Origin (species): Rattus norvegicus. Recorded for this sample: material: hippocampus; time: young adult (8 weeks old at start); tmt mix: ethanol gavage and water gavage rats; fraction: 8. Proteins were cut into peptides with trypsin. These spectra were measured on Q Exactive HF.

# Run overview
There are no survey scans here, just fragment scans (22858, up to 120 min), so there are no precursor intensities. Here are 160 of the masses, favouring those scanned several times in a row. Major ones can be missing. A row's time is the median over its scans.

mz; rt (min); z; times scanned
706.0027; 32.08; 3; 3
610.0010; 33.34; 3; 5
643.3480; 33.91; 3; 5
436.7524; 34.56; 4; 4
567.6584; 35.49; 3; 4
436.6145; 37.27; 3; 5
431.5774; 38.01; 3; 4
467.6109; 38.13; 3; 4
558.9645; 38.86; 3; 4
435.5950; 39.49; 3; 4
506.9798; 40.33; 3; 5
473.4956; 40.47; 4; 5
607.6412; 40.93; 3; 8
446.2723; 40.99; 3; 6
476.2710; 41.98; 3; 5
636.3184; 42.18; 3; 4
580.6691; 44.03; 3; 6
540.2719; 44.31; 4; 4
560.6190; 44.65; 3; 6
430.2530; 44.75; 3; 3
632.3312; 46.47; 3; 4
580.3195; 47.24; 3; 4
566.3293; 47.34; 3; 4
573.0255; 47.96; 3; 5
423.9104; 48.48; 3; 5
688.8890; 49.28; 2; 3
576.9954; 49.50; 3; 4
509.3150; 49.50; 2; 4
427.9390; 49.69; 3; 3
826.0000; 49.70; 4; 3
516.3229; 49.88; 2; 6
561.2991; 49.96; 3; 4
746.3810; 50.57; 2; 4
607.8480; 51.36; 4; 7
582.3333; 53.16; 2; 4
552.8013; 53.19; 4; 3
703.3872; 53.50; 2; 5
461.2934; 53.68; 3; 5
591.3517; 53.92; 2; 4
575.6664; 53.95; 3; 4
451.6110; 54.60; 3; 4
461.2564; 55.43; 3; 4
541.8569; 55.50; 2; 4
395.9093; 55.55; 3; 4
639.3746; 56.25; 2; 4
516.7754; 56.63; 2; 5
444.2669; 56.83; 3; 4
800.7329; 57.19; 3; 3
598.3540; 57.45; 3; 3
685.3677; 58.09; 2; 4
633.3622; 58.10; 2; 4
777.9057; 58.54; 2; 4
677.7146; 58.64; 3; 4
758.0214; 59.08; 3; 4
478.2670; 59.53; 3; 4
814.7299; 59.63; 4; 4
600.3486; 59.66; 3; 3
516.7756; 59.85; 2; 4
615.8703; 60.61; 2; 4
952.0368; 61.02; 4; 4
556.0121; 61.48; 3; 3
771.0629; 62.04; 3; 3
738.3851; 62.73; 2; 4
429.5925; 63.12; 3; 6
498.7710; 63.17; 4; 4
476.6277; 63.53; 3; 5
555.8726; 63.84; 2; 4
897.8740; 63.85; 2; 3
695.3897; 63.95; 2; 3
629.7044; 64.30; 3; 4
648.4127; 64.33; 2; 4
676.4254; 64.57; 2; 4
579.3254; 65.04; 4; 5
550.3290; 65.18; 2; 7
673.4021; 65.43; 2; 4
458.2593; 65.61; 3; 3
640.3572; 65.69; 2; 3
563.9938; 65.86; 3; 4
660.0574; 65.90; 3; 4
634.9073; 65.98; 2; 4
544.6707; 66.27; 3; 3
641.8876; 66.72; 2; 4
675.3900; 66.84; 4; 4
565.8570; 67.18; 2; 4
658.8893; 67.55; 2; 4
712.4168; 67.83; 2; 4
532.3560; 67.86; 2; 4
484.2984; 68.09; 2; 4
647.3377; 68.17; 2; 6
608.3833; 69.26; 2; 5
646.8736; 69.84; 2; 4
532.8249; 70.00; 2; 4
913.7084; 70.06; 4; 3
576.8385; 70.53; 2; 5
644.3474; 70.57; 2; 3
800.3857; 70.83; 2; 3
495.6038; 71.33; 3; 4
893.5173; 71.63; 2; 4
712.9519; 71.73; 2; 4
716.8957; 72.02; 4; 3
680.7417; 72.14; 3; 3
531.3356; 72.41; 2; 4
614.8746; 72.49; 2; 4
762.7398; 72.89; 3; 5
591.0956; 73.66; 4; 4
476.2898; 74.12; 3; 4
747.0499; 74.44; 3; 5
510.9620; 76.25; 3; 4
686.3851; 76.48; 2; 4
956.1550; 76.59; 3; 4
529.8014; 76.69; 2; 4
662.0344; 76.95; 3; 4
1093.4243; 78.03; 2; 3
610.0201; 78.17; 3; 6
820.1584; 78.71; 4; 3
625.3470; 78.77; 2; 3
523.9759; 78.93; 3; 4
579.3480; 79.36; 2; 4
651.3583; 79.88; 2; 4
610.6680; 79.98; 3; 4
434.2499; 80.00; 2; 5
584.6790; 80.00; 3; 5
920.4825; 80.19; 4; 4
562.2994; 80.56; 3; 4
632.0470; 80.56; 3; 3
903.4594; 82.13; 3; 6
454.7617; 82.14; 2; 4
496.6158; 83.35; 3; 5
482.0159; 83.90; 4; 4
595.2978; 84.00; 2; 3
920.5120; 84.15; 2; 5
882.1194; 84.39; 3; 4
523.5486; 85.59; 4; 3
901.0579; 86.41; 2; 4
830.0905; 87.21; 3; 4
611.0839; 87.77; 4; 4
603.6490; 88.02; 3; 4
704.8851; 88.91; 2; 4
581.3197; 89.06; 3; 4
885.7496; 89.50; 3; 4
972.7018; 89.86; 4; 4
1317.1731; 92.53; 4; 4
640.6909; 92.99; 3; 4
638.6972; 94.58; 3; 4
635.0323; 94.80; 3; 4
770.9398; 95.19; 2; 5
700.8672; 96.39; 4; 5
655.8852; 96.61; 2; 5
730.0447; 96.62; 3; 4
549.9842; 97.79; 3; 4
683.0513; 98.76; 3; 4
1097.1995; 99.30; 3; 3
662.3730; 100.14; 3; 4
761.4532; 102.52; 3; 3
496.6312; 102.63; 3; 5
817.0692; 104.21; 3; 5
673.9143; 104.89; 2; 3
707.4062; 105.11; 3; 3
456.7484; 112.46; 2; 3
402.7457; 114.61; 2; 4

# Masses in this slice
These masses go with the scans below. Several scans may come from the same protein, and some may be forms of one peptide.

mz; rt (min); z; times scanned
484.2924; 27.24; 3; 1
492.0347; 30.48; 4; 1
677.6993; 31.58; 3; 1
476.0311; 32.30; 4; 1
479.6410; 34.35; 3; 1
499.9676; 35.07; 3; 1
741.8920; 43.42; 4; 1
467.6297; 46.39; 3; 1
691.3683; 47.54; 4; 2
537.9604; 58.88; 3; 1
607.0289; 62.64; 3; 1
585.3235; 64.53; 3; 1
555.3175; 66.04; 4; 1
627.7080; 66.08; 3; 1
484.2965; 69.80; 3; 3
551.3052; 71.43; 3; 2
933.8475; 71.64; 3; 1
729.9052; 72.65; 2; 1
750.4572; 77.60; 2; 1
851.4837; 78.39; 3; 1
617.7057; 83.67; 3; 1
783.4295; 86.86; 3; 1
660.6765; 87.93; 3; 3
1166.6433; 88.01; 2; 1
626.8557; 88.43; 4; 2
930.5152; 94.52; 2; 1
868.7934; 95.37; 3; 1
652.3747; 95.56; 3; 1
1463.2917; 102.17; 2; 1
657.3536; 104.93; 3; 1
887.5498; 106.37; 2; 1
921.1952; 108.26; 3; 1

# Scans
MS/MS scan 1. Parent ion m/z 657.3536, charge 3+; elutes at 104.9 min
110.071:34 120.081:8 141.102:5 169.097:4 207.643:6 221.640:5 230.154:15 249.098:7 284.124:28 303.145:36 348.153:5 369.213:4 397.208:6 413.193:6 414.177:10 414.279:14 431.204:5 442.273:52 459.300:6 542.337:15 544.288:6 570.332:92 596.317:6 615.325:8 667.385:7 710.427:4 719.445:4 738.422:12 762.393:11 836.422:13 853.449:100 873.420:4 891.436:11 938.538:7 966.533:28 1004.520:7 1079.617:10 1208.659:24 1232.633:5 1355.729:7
Peptide call: (tmtpro)-HQPADLLEFALQHF
Assignment confidence: very strong, 99%
Close rivals: none
Annotated peaks: 853.45 b5, 570.33 b2, 442.27 b1, 303.15 y2, 110.07 imm(H), 284.12 internal PAD, 966.53 b6, 1208.66 b8, 542.34 a2, 414.28 a1, 836.42 b5-NH3, 738.42 b4, 891.44 y7, 762.39 y6, 1079.62 b7, 414.18 y3-NH3, 615.33 y5, 120.08 imm(F), 938.54 a6, 1004.52 y8, 667.39 b3, 1355.73 b9, 397.21 internal PADL, 413.19 y3-H2O, 544.29 y4, 596.32 b8-NH3^2, 1232.63 y10, 221.64 b1^2, 141.10 internal PA-CO, 348.15 internal EFA, 431.20 y3, 873.42 y7-H2O, 710.43 a4, 169.10 internal PA

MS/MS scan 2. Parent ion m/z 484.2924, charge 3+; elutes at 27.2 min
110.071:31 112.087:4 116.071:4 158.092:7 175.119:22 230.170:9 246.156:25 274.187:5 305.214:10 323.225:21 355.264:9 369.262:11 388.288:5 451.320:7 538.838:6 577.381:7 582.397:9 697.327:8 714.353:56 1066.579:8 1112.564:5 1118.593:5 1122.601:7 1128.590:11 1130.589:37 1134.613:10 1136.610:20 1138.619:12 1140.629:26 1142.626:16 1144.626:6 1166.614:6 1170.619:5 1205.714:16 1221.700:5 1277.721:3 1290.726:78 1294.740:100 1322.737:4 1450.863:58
Peptide call: (tmtpro)-K(tmtpro)PGGAGEAR
Assignment confidence: strong, 90%
Close rivals: (tmtpro)-K(tmtpro)PGQEGAR [very weak, 10%]
More than one peptide fits the precursor and some of the fragments.
Annotated peaks for the leading candidate: 1450.86 p, 714.35 y8, 246.16 y2, 175.12 y1, 1205.71 b7, 369.26 b1^2, 305.21 cleaved tag, 697.33 y8-NH3, 158.09 y1-NH3, 538.84 b6^2, 112.09 imm(R-NH3)

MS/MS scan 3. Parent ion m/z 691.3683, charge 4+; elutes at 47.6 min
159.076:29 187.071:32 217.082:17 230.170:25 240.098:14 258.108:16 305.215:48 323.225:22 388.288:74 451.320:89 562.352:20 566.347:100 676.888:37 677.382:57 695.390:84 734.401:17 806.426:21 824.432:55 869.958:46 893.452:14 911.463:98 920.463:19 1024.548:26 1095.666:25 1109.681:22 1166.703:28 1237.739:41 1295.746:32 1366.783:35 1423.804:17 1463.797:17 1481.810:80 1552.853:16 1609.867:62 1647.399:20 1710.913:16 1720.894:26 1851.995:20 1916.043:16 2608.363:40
Peptide call: DAGEK(tmtpro)DK(tmtpro)EQELSEEDK(tmtpro)
Assignment confidence: very strong, 99%
Close rivals: none
Annotated peaks: 566.35 y2, 911.46 y5, 451.32 y1, 695.39 y3, 1481.81 b8, 1609.87 b9, 677.38 y3-H2O, 824.43 y4, 305.22 cleaved tag, 869.96 b10^2, 676.89 b7^2, 187.07 b2, 159.08 a2, 1720.89 b10-H2O, 1024.55 y6, 1109.68 internal EK(tmtpro)DK(tmtpro), 806.43 y4-H2O, 562.35 internal EK(tmtpro), 1852.00 b11, 920.46 b6, 734.40 internal GEK(tmtpro)D, 1463.80 b8-H2O, 217.08 internal SE, 258.11 internal EQ, 240.10 internal EQ-H2O, 893.45 y5-H2O

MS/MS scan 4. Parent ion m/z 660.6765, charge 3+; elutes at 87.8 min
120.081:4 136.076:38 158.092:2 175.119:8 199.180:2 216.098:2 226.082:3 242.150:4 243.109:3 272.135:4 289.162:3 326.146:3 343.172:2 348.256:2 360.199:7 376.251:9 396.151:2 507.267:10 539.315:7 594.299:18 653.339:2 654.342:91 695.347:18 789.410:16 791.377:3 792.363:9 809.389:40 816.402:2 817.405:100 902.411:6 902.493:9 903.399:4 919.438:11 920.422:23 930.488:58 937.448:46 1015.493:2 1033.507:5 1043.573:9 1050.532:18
Peptide call: (tmtpro)-AYDYLIQNTSFANR
Assignment confidence: very strong, 99%
Close rivals: none
Annotated peaks: 817.41 b4, 654.34 b3, 930.49 b5, 937.45 y8, 809.39 y7, 136.08 imm(Y), 920.42 y8-NH3, 594.30 y5, 695.35 y6, 1050.53 y9, 789.41 a4, 919.44 y8-H2O, 507.27 y4, 902.49 a5, 376.25 b1, 792.36 y7-NH3, 1043.57 b6, 175.12 y1, 539.32 b2, 360.20 y3, 1033.51 y9-NH3, 120.08 imm(F), 272.14 y2-NH3, 242.15 internal IQ, 791.38 y7-H2O, 289.16 y2, 243.11 internal QN, 343.17 y3-NH3, 158.09 y1-NH3, 216.10 internal NT, 348.26 a1

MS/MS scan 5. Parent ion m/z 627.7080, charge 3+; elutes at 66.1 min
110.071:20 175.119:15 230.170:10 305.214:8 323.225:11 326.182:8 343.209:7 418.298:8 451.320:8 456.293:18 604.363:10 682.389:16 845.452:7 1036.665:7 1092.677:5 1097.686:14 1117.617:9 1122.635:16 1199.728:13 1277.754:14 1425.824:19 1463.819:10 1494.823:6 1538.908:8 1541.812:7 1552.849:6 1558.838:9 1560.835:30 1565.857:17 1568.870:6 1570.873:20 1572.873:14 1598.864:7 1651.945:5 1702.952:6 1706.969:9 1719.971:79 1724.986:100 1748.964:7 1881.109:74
Peptide call: (tmtpro)-LADK(tmtpro)YPELPAR
Assignment confidence: very strong, 99%
Close rivals: none
Annotated peaks: 1881.11 p, 1425.82 b7, 456.29 y4, 682.39 y6, 175.12 y1, 1277.75 y8, 1199.73 b5, 604.36 b3, 1463.82 y10, 1538.91 b8, 305.21 cleaved tag, 418.30 b1, 326.18 y3-NH3, 1036.67 b4, 845.45 y7, 343.21 y3

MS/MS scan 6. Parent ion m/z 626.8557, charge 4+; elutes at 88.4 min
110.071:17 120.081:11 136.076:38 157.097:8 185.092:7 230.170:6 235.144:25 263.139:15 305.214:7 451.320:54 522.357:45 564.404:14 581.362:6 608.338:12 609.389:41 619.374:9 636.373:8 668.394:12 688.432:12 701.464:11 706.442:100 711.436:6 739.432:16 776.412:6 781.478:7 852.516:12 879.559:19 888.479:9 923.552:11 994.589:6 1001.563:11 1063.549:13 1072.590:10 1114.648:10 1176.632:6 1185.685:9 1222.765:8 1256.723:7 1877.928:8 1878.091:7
Peptide call: (tmtpro)-YVASYLLAALGGNSNPSAK(tmtpro)
Assignment confidence: very strong, 99%
Close rivals: none
Annotated peaks: 706.44 y4, 451.32 y1, 522.36 y2, 609.39 y3, 136.08 imm(Y), 688.43 y4-H2O, 1001.56 b6, 1114.65 b7, 888.48 b5, 1185.69 b8, 157.10 internal PS-CO, 305.21 cleaved tag, 1256.72 b9, 185.09 internal PS

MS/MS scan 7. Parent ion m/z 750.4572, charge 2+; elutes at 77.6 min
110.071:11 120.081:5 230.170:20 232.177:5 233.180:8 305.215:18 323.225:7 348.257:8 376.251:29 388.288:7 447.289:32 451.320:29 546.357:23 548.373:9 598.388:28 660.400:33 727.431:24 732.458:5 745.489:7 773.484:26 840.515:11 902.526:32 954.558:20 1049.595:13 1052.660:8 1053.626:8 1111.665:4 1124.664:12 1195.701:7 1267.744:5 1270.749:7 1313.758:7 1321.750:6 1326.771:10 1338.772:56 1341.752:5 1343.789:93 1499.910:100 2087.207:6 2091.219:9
Peptide call: (tmtpro)-AAVNIEFK(tmtpro)
Assignment confidence: very strong, 99%
Close rivals: none
Annotated peaks: 1499.91 p, 660.40 b4, 902.53 b6, 447.29 b2, 376.25 b1, 451.32 y1, 598.39 y2, 773.48 b5, 727.43 y3, 546.36 b3, 954.56 y5, 305.22 cleaved tag, 1049.60 b7, 1124.66 y7, 840.52 y4, 1053.63 y6, 348.26 a1, 745.49 a5, 120.08 imm(F)

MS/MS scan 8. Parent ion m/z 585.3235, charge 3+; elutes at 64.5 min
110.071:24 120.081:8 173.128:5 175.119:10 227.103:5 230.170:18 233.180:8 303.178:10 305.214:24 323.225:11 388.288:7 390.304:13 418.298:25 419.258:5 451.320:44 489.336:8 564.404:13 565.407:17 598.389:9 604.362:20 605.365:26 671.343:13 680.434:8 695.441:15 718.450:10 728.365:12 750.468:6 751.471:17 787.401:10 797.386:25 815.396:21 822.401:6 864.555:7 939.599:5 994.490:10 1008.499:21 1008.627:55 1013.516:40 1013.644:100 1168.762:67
Peptide call: (tmtpro)-NHN(deam)GSMLPFK(tmtpro)
Assignment confidence: very strong, 98%
Close rivals: none
Annotated peaks: 451.32 y1, 797.39 b5-H2O, 305.21 cleaved tag, 110.07 imm(H), 815.40 b5, 695.44 y3, 671.34 b3, 728.37 b4, 787.40 a5, 598.39 y2, 120.08 imm(F), 419.26 b1

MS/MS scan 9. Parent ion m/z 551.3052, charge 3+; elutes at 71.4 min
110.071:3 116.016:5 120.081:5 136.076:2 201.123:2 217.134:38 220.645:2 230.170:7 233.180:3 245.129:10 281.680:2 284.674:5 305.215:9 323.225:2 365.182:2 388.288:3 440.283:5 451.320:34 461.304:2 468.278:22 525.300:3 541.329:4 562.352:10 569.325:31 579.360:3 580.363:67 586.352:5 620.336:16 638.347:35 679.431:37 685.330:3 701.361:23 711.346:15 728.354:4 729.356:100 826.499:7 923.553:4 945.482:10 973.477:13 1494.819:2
Peptide call: (tmtpro)-YTC(cam)PFVEK(tmtpro)
Assignment confidence: very strong, 99%
Close rivals: none
Annotated peaks: 729.36 b3, 580.36 y2, 217.13 internal PF-CO, 679.43 y3, 451.32 y1, 569.33 b2, 701.36 a3, 468.28 b1, 711.35 b3-H2O, 973.48 b5, 562.35 y2-H2O, 245.13 internal PF, 945.48 a5, 305.22 cleaved tag, 826.50 y4, 440.28 a1, 120.08 imm(F), 923.55 y5, 541.33 a2, 136.08 imm(Y), 281.68 y2-H2O^2

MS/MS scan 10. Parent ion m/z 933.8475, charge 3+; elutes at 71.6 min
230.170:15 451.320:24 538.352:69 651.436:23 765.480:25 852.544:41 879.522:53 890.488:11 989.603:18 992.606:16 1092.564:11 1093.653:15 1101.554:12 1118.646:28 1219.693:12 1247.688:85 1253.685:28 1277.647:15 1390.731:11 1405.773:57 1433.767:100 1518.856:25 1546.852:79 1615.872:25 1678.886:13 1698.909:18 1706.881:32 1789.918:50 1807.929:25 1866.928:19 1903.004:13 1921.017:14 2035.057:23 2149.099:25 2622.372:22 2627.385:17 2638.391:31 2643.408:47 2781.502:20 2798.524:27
Peptide call: (tmtpro)-K(tmtpro)DHEEWIC(cam)TINNISK(tmtpro)
Assignment confidence: very strong, 99%
Close rivals: none
Annotated peaks: 1433.77 b6, 1247.69 b5, 1546.85 b7, 538.35 y2, 1405.77 a6, 879.52 y5, 1789.92 b9-H2O, 852.54 b2, 1706.88 b8, 1118.65 b4, 1253.69 y8, 2149.10 b12, 765.48 y4, 1807.93 b9, 1518.86 a7, 451.32 y1, 651.44 y3, 2035.06 b11, 989.60 b3, 992.61 y6, 1093.65 y7, 1921.02 b10, 1903.00 b10-H2O, 1678.89 a8, 1219.69 a5

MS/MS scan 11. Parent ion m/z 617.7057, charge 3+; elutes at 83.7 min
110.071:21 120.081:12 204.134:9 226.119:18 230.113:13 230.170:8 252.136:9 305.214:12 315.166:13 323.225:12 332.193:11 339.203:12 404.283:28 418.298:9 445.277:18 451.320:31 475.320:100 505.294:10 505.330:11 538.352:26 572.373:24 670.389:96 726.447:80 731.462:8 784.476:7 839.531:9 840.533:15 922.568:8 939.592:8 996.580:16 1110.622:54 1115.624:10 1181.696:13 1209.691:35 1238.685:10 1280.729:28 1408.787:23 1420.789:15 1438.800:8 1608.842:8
Peptide call: no peptide assigned

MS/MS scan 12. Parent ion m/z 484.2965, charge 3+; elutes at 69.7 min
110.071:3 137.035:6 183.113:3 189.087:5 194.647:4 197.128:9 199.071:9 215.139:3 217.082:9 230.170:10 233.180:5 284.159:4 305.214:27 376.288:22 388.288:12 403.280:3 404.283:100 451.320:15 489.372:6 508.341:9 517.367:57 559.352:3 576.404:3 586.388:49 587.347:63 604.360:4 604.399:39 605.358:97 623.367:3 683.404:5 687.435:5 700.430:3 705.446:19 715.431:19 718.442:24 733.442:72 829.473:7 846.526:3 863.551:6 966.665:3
Peptide call: (tmtpro)-VISELN(-nh3)GK(tmtpro)
Assignment confidence: strong, 90%
Close rivals: none
Annotated peaks: 404.28 b1, 605.36 y3, 733.44 b4, 587.35 y3-H2O, 517.37 b2, 586.39 b3-H2O, 604.40 b3, 305.21 cleaved tag, 718.44 y4, 376.29 a1, 715.43 b4-H2O, 705.45 a4, 451.32 y1, 508.34 y2, 199.07 internal SE-H2O, 217.08 internal SE, 829.47 y5-H2O, 489.37 a2, 189.09 internal SE-CO, 576.40 a3, 700.43 y4-H2O, 846.53 b5

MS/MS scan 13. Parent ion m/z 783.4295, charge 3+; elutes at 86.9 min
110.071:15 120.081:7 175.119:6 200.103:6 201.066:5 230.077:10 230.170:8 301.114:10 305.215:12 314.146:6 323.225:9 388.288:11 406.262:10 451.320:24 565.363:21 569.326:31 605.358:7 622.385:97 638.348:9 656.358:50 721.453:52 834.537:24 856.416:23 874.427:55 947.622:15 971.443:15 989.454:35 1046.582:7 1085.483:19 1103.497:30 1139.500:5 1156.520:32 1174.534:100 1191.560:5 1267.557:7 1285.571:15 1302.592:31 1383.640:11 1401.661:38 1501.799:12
Peptide call: (tmtpro)-TYSW(diox)DNAQVLLVGNK(tmtpro)
Assignment confidence: weak, 60%
Close rivals: (tmtpro)-TYSW(diox)DNAQVILVGNK(tmtpro) [very weak, 30%]
Mass alone cannot separate the I and L versions.
Annotated peaks for the leading candidate: 1174.53 b7, 622.39 y3, 874.43 b4, 721.45 y4, 656.36 b3, 1401.66 b9, 989.45 b5, 1156.52 b7-H2O, 1302.59 b8, 569.33 b2, 1103.50 b6, 451.32 y1, 834.54 y5, 856.42 b4-H2O, 565.36 y2, 1085.48 b6-H2O, 947.62 y6, 1285.57 b8-NH3, 971.44 b5-H2O, 305.22 cleaved tag, 1383.64 b9-H2O, 230.08 internal DN, 406.26 b1, 301.11 internal DNA, 638.35 b3-H2O, 605.36 y3-NH3, 200.10 internal AQ, 314.15 internal NAQ

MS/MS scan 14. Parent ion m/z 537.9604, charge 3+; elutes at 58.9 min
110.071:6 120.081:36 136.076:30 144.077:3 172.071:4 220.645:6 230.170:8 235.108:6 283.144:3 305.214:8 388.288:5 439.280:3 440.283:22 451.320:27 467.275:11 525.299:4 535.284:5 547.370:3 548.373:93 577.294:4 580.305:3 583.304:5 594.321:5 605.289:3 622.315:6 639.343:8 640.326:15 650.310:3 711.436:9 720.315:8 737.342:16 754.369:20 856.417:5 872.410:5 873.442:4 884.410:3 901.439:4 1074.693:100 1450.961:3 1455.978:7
Peptide call: (tmtpro)-NGYDFYPK(tmtpro)
Assignment confidence: very strong, 99%
Close rivals: none
Annotated peaks: 548.37 y2, 120.08 imm(F), 136.08 imm(Y), 451.32 y1, 754.37 b4, 737.34 b4-NH3, 711.44 y3, 305.21 cleaved tag, 639.34 b3, 622.32 b3-NH3, 901.44 b5, 873.44 a5, 884.41 b5-NH3

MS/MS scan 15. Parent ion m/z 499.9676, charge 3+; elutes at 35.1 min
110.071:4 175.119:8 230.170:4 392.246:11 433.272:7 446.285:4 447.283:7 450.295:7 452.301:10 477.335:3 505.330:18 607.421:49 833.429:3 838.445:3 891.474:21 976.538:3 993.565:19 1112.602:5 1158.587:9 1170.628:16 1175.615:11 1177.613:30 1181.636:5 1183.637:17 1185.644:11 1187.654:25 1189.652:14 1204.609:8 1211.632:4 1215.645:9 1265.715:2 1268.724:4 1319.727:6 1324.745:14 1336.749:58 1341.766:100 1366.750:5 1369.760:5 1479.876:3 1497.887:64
Peptide call: (tmtpro)-SLPSSDK(tmtpro)R
Assignment confidence: very strong, 99%
Close rivals: none
Annotated peaks: 1497.89 p, 607.42 y2, 891.47 b6, 993.57 y6, 505.33 b2, 392.25 b1, 175.12 y1, 477.34 a2, 976.54 y6-NH3

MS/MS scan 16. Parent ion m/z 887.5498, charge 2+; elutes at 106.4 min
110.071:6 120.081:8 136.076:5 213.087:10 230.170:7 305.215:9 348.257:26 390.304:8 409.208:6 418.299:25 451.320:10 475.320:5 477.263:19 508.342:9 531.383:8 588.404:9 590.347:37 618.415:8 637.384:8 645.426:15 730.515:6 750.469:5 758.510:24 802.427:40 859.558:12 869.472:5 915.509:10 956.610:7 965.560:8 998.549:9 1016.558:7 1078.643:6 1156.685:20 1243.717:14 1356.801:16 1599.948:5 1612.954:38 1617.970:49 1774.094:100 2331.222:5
Peptide call: (tmtpro)-LLSPALGVVFLNAR
Assignment confidence: strong, 90%
Close rivals: none
Annotated peaks: 1774.09 p, 418.30 b1, 1156.69 y11, 1356.80 y13, 1243.72 y12, 305.22 cleaved tag, 531.38 b2, 390.30 a1, 120.08 imm(F), 618.42 b3, 956.61 b7

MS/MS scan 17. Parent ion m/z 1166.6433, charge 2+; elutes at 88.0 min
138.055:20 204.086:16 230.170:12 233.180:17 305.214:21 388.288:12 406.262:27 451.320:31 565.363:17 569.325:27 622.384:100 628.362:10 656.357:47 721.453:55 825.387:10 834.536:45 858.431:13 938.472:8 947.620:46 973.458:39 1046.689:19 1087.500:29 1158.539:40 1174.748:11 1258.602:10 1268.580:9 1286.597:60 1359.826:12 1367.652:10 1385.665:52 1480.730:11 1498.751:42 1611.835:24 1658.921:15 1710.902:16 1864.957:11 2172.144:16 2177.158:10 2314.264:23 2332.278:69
Peptide call: (tmtpro)-TYSW(ox)DNAQVLLVGNK(tmtpro)
Assignment confidence: weak, 60%
Close rivals: (tmtpro)-TYSW(ox)DNAQVILVGNK(tmtpro) [very weak, 30%]
Mass alone cannot separate the I and L versions.
Annotated peaks for the leading candidate: 622.38 y3, 2332.28 p, 1286.60 b8, 721.45 y4, 1385.67 b9, 656.36 b3, 947.62 y6, 834.54 y5, 1498.75 b10, 1158.54 b7, 973.46 b5, 451.32 y1, 1087.50 b6, 406.26 b1, 569.33 b2, 1611.84 b11, 305.21 cleaved tag, 1046.69 y7, 565.36 y2, 1710.90 b12, 1658.92 y12-H2O, 858.43 b4, 1359.83 y10, 1480.73 b10-H2O, 1174.75 y8, 628.36 a3, 1258.60 a8, 1367.65 b9-H2O, 1268.58 b8-H2O

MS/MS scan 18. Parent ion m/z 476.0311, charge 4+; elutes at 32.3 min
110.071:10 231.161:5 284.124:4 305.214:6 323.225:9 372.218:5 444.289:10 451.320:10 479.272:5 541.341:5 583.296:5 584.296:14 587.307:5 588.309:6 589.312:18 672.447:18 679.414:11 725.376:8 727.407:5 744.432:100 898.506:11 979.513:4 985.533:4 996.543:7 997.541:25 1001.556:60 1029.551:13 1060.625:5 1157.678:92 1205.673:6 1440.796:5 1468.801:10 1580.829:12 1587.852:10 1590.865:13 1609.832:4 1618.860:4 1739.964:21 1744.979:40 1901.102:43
Peptide call: (tmtpro)-RPADPGPARPMK(tmtpro)
Assignment confidence: very strong, 99%
Close rivals: none
Annotated peaks: 744.43 b4, 1157.68 y8, 1901.10 p, 679.41 y3, 898.51 b6, 451.32 y1, 305.21 cleaved tag, 1205.67 b9-NH3, 1060.63 y7, 541.34 b2-NH3, 727.41 b4-NH3, 479.27 internal PGPAR, 231.16 b1^2, 1440.80 y11, 284.12 internal PAD

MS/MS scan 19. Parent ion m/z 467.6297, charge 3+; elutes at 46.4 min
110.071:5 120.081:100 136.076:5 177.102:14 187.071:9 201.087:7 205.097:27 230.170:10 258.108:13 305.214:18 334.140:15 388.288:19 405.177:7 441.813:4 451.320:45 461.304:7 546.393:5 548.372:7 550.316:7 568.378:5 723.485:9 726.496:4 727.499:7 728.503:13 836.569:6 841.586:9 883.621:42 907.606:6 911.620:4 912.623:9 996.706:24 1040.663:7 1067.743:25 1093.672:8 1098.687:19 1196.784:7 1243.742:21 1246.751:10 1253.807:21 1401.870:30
Peptide call: FGEALK(tmtpro)K(tmtpro)
Assignment confidence: very strong, 99%
Close rivals: none
Annotated peaks: 120.08 imm(F), 451.32 y1, 883.62 y2, 205.10 b2, 1067.74 y4, 996.71 y3, 1253.81 y6, 305.21 cleaved tag, 334.14 b3, 177.10 a2, 258.11 internal GEA, 187.07 internal GE, 1196.78 y5, 405.18 b4, 201.09 internal EA, 546.39 internal LK(tmtpro)

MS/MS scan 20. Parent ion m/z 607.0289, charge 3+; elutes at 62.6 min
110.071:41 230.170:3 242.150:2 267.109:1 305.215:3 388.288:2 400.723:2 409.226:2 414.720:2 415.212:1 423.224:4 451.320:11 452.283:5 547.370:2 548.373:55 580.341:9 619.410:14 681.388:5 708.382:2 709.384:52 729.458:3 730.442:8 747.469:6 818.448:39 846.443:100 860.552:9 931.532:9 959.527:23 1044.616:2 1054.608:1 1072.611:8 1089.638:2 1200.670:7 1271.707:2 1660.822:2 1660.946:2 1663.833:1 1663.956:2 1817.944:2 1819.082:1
Peptide call: (tmtpro)-FQEHIIQAPK(tmtpro)
Assignment confidence: very strong, 99%
Close rivals: none
Annotated peaks: 846.44 b4, 548.37 y2, 709.38 b3, 110.07 imm(H), 818.45 a4, 959.53 b5, 619.41 y3, 451.32 y1, 860.55 y5, 580.34 b2, 931.53 a5, 1072.61 b6, 730.44 y4-NH3, 1200.67 b7, 747.47 y4, 681.39 a3, 452.28 b1, 305.22 cleaved tag, 729.46 y4-H2O, 1044.62 a6, 414.72 b4-H2O^2, 242.15 internal IQ, 1271.71 b8, 267.11 internal EH, 1054.61 b6-H2O, 1819.08 p, 415.21 b4-NH3^2

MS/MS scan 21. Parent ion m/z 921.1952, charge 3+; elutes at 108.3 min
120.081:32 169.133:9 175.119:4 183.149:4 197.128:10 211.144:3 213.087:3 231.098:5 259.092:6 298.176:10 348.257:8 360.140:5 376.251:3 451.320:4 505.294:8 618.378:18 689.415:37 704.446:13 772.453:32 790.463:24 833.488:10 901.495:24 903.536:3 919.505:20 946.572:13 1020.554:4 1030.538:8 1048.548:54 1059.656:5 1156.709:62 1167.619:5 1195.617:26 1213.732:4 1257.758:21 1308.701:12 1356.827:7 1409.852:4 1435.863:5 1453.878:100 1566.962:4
Peptide call: (tmtpro)-AELATEEFLPVTPILEGFVILR
Assignment confidence: very strong, 99%
Close rivals: none
Annotated peaks: 1453.88 y13, 1156.71 y10, 1048.55 b7, 689.42 b4, 772.45 b5-H2O, 120.08 imm(F), 1195.62 b8, 901.50 b6-H2O, 790.46 b5, 1257.76 y11, 919.51 b6, 618.38 b3, 946.57 y8, 704.45 y6, 1308.70 b9, 197.13 internal PV, 298.18 internal PVT, 833.49 y7, 169.13 internal PV-CO, 505.29 b2, 1030.54 b7-H2O, 348.26 a1, 1356.83 y12, 259.09 internal EE, 360.14 internal TEE, 1167.62 a8, 1059.66 y9, 231.10 internal TE, 1435.86 y13-H2O, 183.15 internal LP-CO, 1566.96 y14, 175.12 y1, 1020.55 a7, 211.14 internal LP, 376.25 b1, 213.09 internal TE-H2O

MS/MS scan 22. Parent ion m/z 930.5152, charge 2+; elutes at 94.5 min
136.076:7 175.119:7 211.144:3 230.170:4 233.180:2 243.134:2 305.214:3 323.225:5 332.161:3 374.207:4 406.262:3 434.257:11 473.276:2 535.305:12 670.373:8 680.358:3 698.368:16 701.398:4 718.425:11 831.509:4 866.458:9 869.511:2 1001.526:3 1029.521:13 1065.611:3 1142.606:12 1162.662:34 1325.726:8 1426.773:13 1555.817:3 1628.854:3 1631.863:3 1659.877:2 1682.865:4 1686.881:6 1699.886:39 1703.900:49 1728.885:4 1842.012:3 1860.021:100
Peptide call: (tmtpro)-ETYPAYLPLYVAR
Assignment confidence: very strong, 99%
Close rivals: none
Annotated peaks: 1860.02 p, 1162.66 y10, 698.37 b3, 1426.77 y12, 1029.52 b6, 1142.61 b7, 535.31 b2, 434.26 b1, 718.43 y6, 866.46 b5, 1325.73 y11, 670.37 a3, 175.12 y1, 136.08 imm(Y), 374.21 internal YLP, 831.51 y7, 701.40 y6-NH3, 406.26 a1, 680.36 b3-H2O, 1001.53 a6, 332.16 internal YPA, 211.14 internal LP, 1065.61 y9, 305.21 cleaved tag, 473.28 internal PLYV

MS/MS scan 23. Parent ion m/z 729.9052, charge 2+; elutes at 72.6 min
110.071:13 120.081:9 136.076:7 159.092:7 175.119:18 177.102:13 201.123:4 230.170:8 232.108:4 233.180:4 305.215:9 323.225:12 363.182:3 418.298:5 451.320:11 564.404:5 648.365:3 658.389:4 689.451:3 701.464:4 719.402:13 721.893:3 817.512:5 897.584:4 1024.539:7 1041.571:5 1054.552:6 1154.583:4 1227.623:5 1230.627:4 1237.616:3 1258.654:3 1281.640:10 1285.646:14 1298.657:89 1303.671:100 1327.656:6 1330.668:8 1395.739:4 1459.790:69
Peptide call: (tmtpro)-TNQAYAAFLR
Assignment confidence: strong, 90%
Close rivals: none
Annotated peaks: 175.12 y1, 719.40 b4, 305.22 cleaved tag, 120.08 imm(F), 1024.54 b7, 136.08 imm(Y), 1154.58 b8-NH3, 648.37 b3

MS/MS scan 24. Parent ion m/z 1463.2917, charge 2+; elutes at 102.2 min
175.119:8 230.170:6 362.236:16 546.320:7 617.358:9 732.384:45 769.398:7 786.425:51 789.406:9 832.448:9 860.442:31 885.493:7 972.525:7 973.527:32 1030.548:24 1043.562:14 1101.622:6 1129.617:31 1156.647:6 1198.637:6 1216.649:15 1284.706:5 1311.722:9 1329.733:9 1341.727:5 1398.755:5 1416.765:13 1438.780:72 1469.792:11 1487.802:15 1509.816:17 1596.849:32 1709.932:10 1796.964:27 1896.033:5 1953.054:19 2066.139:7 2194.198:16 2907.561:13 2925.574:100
Peptide call: (tmtpro)-GPSADGALGVSISAPGGAIASVPNWTLR
Assignment confidence: very strong, 99%
Close rivals: none
Annotated peaks: 2925.57 p, 1438.78 y14, 786.43 y6, 732.38 b5, 1596.85 y16, 973.53 b8, 860.44 b7, 1129.62 b10, 1796.96 y18, 1030.55 b9, 1953.05 y20, 1509.82 y15, 2194.20 y23, 362.24 b1, 1216.65 b11, 1487.80 b14, 1043.56 y9, 1416.77 b13, 1469.79 b14-H2O, 1709.93 y17, 1311.72 b12-H2O, 832.45 a7, 789.41 b6, 1329.73 b12, 617.36 b4, 175.12 y1, 769.40 y6-NH3, 972.53 y8, 885.49 y7, 2066.14 y21, 546.32 b3, 1198.64 b11-H2O, 1101.62 a10, 1156.65 y10, 1398.76 b13-H2O, 1341.73 y13, 1896.03 y19, 1284.71 y12

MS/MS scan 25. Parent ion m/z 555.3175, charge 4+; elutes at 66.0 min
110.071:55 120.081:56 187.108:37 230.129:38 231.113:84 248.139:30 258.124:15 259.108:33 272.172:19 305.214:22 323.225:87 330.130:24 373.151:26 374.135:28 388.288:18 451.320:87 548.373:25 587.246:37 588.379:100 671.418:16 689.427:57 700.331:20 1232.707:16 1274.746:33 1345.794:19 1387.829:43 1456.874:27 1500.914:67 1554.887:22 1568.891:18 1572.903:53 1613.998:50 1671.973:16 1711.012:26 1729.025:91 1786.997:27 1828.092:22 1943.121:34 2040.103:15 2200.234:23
Peptide call: no peptide assigned

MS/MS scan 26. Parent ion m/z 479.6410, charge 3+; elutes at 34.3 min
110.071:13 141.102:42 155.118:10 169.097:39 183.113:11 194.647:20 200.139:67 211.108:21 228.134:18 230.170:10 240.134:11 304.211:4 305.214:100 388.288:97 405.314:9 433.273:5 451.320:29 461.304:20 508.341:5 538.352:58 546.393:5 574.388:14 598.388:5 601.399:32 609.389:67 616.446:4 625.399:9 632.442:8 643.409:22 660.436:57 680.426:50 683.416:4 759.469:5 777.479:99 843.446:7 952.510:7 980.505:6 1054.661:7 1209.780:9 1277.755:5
Peptide call: NLK(tmtpro)PAASK(tmtpro)
Assignment confidence: very strong, 99%
Close rivals: none
Annotated peaks: 305.21 cleaved tag, 777.48 y5, 609.39 y3, 200.14 a2, 538.35 y2, 660.44 b3, 680.43 y4, 141.10 internal PA-CO, 169.10 internal PA, 601.40 internal K(tmtpro)PA, 451.32 y1, 643.41 b3-NH3, 211.11 b2-NH3, 228.13 b2, 240.13 internal PAA, 1209.78 y6, 632.44 a3, 759.47 y5-H2O, 546.39 internal LK(tmtpro)

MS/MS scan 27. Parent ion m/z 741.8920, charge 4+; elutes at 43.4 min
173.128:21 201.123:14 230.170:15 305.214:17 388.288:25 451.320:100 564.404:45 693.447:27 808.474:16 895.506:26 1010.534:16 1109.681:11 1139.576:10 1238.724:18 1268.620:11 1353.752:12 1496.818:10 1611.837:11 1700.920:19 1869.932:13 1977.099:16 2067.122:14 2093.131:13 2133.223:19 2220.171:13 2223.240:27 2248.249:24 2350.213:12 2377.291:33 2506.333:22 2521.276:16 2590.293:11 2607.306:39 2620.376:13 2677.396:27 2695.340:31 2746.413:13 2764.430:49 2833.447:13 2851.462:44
Peptide call: LSSGNEEDK(tmtpro)K(tmtpro)EEDSDEIK(tmtpro)
Assignment confidence: very strong, 99%
Close rivals: none
Annotated peaks: 451.32 y1, 2764.43 y16, 564.40 y2, 2851.46 y17, 2377.29 y12, 693.45 y3, 2677.40 y15, 895.51 y5, 2248.25 y11, 2506.33 y13, 173.13 a2, 2133.22 y10, 1700.92 y9, 305.21 cleaved tag, 1010.53 y6, 808.47 y4, 201.12 b2, 2746.41 y16-H2O, 2620.38 y14, 2833.45 y17-H2O, 1268.62 y8, 1109.68 internal EDK(tmtpro)K(tmtpro), 1139.58 y7

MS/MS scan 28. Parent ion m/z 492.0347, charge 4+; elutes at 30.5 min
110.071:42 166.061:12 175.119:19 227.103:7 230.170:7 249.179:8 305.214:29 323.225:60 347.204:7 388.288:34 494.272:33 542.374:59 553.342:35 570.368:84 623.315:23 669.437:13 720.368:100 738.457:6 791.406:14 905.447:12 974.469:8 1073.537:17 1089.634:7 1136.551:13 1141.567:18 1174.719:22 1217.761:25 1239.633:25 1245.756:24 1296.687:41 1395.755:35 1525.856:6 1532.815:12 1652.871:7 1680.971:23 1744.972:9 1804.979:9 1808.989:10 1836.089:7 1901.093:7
Peptide call: (tmtpro)-K(tmtpro)HVSNAPEFATR
Assignment confidence: very strong, 99%
Close rivals: none
Annotated peaks: 720.37 y6, 110.07 imm(H), 494.27 y4, 305.21 cleaved tag, 1217.76 a6, 1245.76 b6, 623.32 y5, 1174.72 b5, 175.12 y1, 1073.54 y10-H2O, 791.41 y7, 905.45 y8, 974.47 y9-H2O, 347.20 y3

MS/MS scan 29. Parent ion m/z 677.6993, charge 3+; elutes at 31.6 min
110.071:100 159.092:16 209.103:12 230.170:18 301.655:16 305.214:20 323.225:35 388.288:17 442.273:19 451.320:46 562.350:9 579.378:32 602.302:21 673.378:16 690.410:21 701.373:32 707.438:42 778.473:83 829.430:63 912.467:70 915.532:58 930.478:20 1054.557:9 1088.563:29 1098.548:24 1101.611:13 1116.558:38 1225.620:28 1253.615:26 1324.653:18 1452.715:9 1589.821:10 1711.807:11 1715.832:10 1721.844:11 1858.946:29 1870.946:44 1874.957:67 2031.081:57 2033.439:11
Peptide call: (tmtpro)-HC(cam)VQTWHAQQK(tmtpro)
Assignment confidence: very strong, 99%
Close rivals: none
Annotated peaks: 110.07 imm(H), 778.47 y4, 912.47 b5-H2O, 829.43 b4, 915.53 y5, 2031.08 p, 451.32 y1, 707.44 y3, 1116.56 b6, 579.38 y2, 701.37 b3, 1088.56 a6, 1225.62 a7, 1253.62 b7, 1098.55 b6-H2O, 690.41 y3-NH3, 602.30 b2, 305.21 cleaved tag, 930.48 b5, 442.27 b1, 1324.65 b8, 673.38 a3, 159.09 imm(W), 301.66 b2^2, 1101.61 y6, 209.10 internal HA, 1589.82 y10, 562.35 y2-NH3, 1452.72 b9

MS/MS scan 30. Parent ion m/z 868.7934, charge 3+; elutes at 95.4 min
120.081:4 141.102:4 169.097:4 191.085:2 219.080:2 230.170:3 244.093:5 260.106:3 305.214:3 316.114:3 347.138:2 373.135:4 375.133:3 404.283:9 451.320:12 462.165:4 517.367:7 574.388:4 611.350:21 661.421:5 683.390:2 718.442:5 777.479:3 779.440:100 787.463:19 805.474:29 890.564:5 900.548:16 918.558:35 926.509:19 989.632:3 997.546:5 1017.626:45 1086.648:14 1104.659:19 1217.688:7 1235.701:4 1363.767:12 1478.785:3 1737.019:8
Peptide call: (tmtpro)-VLGSGSLVSMQDEAFPAC(cam)K(tmtpro)
Assignment confidence: very strong, 99%
Close rivals: none
Annotated peaks: 779.44 y4, 1017.63 b8, 918.56 b7, 805.47 b6, 611.35 y2, 926.51 y5, 787.46 b6-H2O, 1104.66 b9, 900.55 b7-H2O, 1086.65 b9-H2O, 1363.77 b11, 451.32 y1, 404.28 b1, 1217.69 b10-H2O, 517.37 b2, 661.42 b4, 718.44 b5, 244.09 internal QD, 890.56 a7, 997.55 y6, 1235.70 b10, 169.10 internal PA, 120.08 imm(F), 373.14 internal QDE, 462.17 internal SMQD, 141.10 internal PA-CO, 574.39 b3, 1478.79 b12, 305.21 cleaved tag, 777.48 a6, 375.13 internal MQD, 316.11 internal DEA, 260.11 internal MQ, 989.63 a8, 347.14 internal SMQ, 219.08 internal SM, 191.09 internal SM-CO

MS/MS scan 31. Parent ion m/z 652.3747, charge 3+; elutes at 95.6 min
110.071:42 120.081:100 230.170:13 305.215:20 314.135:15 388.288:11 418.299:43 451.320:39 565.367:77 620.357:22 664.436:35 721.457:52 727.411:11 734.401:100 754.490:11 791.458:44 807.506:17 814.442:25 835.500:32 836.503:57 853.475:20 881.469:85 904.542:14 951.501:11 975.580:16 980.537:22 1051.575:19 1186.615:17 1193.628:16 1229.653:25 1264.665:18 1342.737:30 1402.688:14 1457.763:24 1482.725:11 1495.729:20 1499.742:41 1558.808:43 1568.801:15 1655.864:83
Peptide call: (tmtpro)-TVDNFVALAT(-h2o)GEK(tmtpro)
Assignment confidence: weak, 55%
Close rivals: (tmtpro)-TVDNFVALATGE(-h2o)K(tmtpro) [very weak, 35%]
The fragments leave the site open.
Annotated peaks for the leading candidate: 120.08 imm(F), 734.40 b4, 881.47 b5, 791.46 y5, 451.32 y1, 620.36 b3, 980.54 b6, 305.22 cleaved tag, 853.48 a5, 1051.58 b7, 975.58 y7, 904.54 y6

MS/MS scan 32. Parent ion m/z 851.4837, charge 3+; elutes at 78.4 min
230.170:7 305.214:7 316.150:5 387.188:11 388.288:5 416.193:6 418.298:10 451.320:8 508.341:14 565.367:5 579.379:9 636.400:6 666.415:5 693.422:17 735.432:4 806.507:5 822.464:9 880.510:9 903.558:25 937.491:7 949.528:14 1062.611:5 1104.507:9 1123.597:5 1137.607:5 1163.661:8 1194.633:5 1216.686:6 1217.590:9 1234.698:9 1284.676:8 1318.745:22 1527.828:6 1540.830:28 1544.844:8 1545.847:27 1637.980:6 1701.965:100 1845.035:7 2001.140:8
Peptide call: K(tmtpro)SQSVDITAPGFNPLGGAGK(tmtpro)
Assignment confidence: strong, 95%
Close rivals: (tmtpro)-KSQSVDITAPGFNPLGGAGK(tmtpro) [very weak, 5%]
The fragments leave the site open.
Annotated peaks for the leading candidate: 903.56 y7, 1318.75 y11, 693.42 y5, 949.53 b6, 508.34 y2, 1234.70 b9, 579.38 y3, 451.32 y1, 1163.66 b8, 305.21 cleaved tag, 416.19 internal PGFN, 636.40 y4, 1216.69 b9-H2O, 1062.61 b7, 806.51 y6, 735.43 b4

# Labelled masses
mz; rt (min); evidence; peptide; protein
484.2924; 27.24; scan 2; (tmtpro)-K(tmtpro)PGGAGEAR; Agpat1
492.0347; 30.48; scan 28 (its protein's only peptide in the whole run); (tmtpro)-K(tmtpro)HVSNAPEFATR; Slc25a51 (rests on one peptide)
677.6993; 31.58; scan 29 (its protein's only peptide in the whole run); (tmtpro)-HC(cam)VQTWHAQQK(tmtpro); Arhgef17 (rests on one peptide)
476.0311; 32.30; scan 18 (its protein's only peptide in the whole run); (tmtpro)-RPADPGPARPMK(tmtpro); Ogfod1 (rests on one peptide)
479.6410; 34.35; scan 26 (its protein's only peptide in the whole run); NLK(tmtpro)PAASK(tmtpro); Pdlim4 (rests on one peptide)
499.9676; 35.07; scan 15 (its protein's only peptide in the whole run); (tmtpro)-SLPSSDK(tmtpro)R; Slc4a4 (rests on one peptide)
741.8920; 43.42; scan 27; LSSGNEEDK(tmtpro)K(tmtpro)EEDSDEIK(tmtpro); Chordc1
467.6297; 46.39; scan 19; FGEALK(tmtpro)K(tmtpro); Naa15
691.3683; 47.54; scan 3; DAGEK(tmtpro)DK(tmtpro)EQELSEEDK(tmtpro); Psmd2
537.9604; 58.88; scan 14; (tmtpro)-NGYDFYPK(tmtpro); Tpp2
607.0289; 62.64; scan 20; (tmtpro)-FQEHIIQAPK(tmtpro); Chordc1
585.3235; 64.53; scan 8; (tmtpro)-NHN(deam)GSMLPFK(tmtpro); Agpat1
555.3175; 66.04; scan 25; unknown; -
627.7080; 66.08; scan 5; (tmtpro)-LADK(tmtpro)YPELPAR; Map4
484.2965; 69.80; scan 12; (tmtpro)-VISELN(-nh3)GK(tmtpro); Rplp2
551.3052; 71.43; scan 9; (tmtpro)-YTC(cam)PFVEK(tmtpro); Pitpnm1
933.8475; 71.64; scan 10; (tmtpro)-K(tmtpro)DHEEWIC(cam)TINNISK(tmtpro); Appl1
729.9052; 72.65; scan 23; (tmtpro)-TNQAYAAFLR; Pitpnm1
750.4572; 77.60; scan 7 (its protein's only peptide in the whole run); (tmtpro)-AAVNIEFK(tmtpro); Abcg1 (rests on one peptide)
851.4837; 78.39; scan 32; K(tmtpro)SQSVDITAPGFNPLGGAGK(tmtpro) (site uncertain); Oxr1
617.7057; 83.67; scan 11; unknown; -
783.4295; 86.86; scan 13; (tmtpro)-TYSW(diox)DNAQVLLVGNK(tmtpro) (I or L uncertain); Rab3a (or a close relative)
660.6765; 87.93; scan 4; (tmtpro)-AYDYLIQNTSFANR; Tpp2
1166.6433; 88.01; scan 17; (tmtpro)-TYSW(ox)DNAQVLLVGNK(tmtpro) (I or L uncertain); Rab3a (or a close relative)
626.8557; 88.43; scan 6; (tmtpro)-YVASYLLAALGGNSNPSAK(tmtpro); Rplp2
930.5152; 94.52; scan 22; (tmtpro)-ETYPAYLPLYVAR; Tpp2
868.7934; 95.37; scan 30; (tmtpro)-VLGSGSLVSMQDEAFPAC(cam)K(tmtpro); Map1s
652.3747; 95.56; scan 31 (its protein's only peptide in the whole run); (tmtpro)-TVDNFVALAT(-h2o)GEK(tmtpro) (site uncertain); Ppib (rests on one peptide)
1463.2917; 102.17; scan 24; (tmtpro)-GPSADGALGVSISAPGGAIASVPNWTLR; Tpp2
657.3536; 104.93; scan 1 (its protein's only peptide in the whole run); (tmtpro)-HQPADLLEFALQHF; Prkar2b (rests on one peptide)
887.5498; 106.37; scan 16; (tmtpro)-LLSPALGVVFLNAR; Map1s
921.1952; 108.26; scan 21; (tmtpro)-AELATEEFLPVTPILEGFVILR; Psmd2

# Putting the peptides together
- Scans 2 and 8: 2 peptides of 1-acyl-sn-glycerol-3-phosphate acyltransferase (Agpat1, F7EQT9). These scans cover residues 263-272 and 359-367 of its 368 residues.
- Scans 3 and 21: 2 peptides of 26S proteasome non-ATPase regulatory subunit 2 (Psmd2, Q4FZT9). These scans cover residues 35-50 and 880-901 of its 908 residues.
- Scans 4, 14, 22 and 24: 4 peptides of Tripeptidyl-peptidase 2 (Tpp2, Q64560). These scans cover residues 116-123, 413-440, 507-520 and 1047-1059 of its 1249 residues.
- Scans 6 and 12: 2 peptides of Large ribosomal subunit protein P2 (Rplp2, P02401). These scans cover residues 3-21 and 42-49 of its 115 residues.
- Scans 9 and 23: 2 peptides of Membrane-associated phosphatidylinositol transfer protein 1 (Pitpnm1, Q5U2N3). These scans cover residues 99-106 and 539-548 of its 1242 residues.
- Scans 16 and 30: 2 peptides of Microtubule-associated protein 1S (Map1s, P0C5W1). These scans cover residues 322-335 and 951-969 of its 972 residues.
- Scans 20 and 27: 2 peptides of Cysteine and histidine-rich domain-containing protein 1 (Chordc1, D4A4T9). These scans cover residues 92-101 and 135-152 of its 331 residues.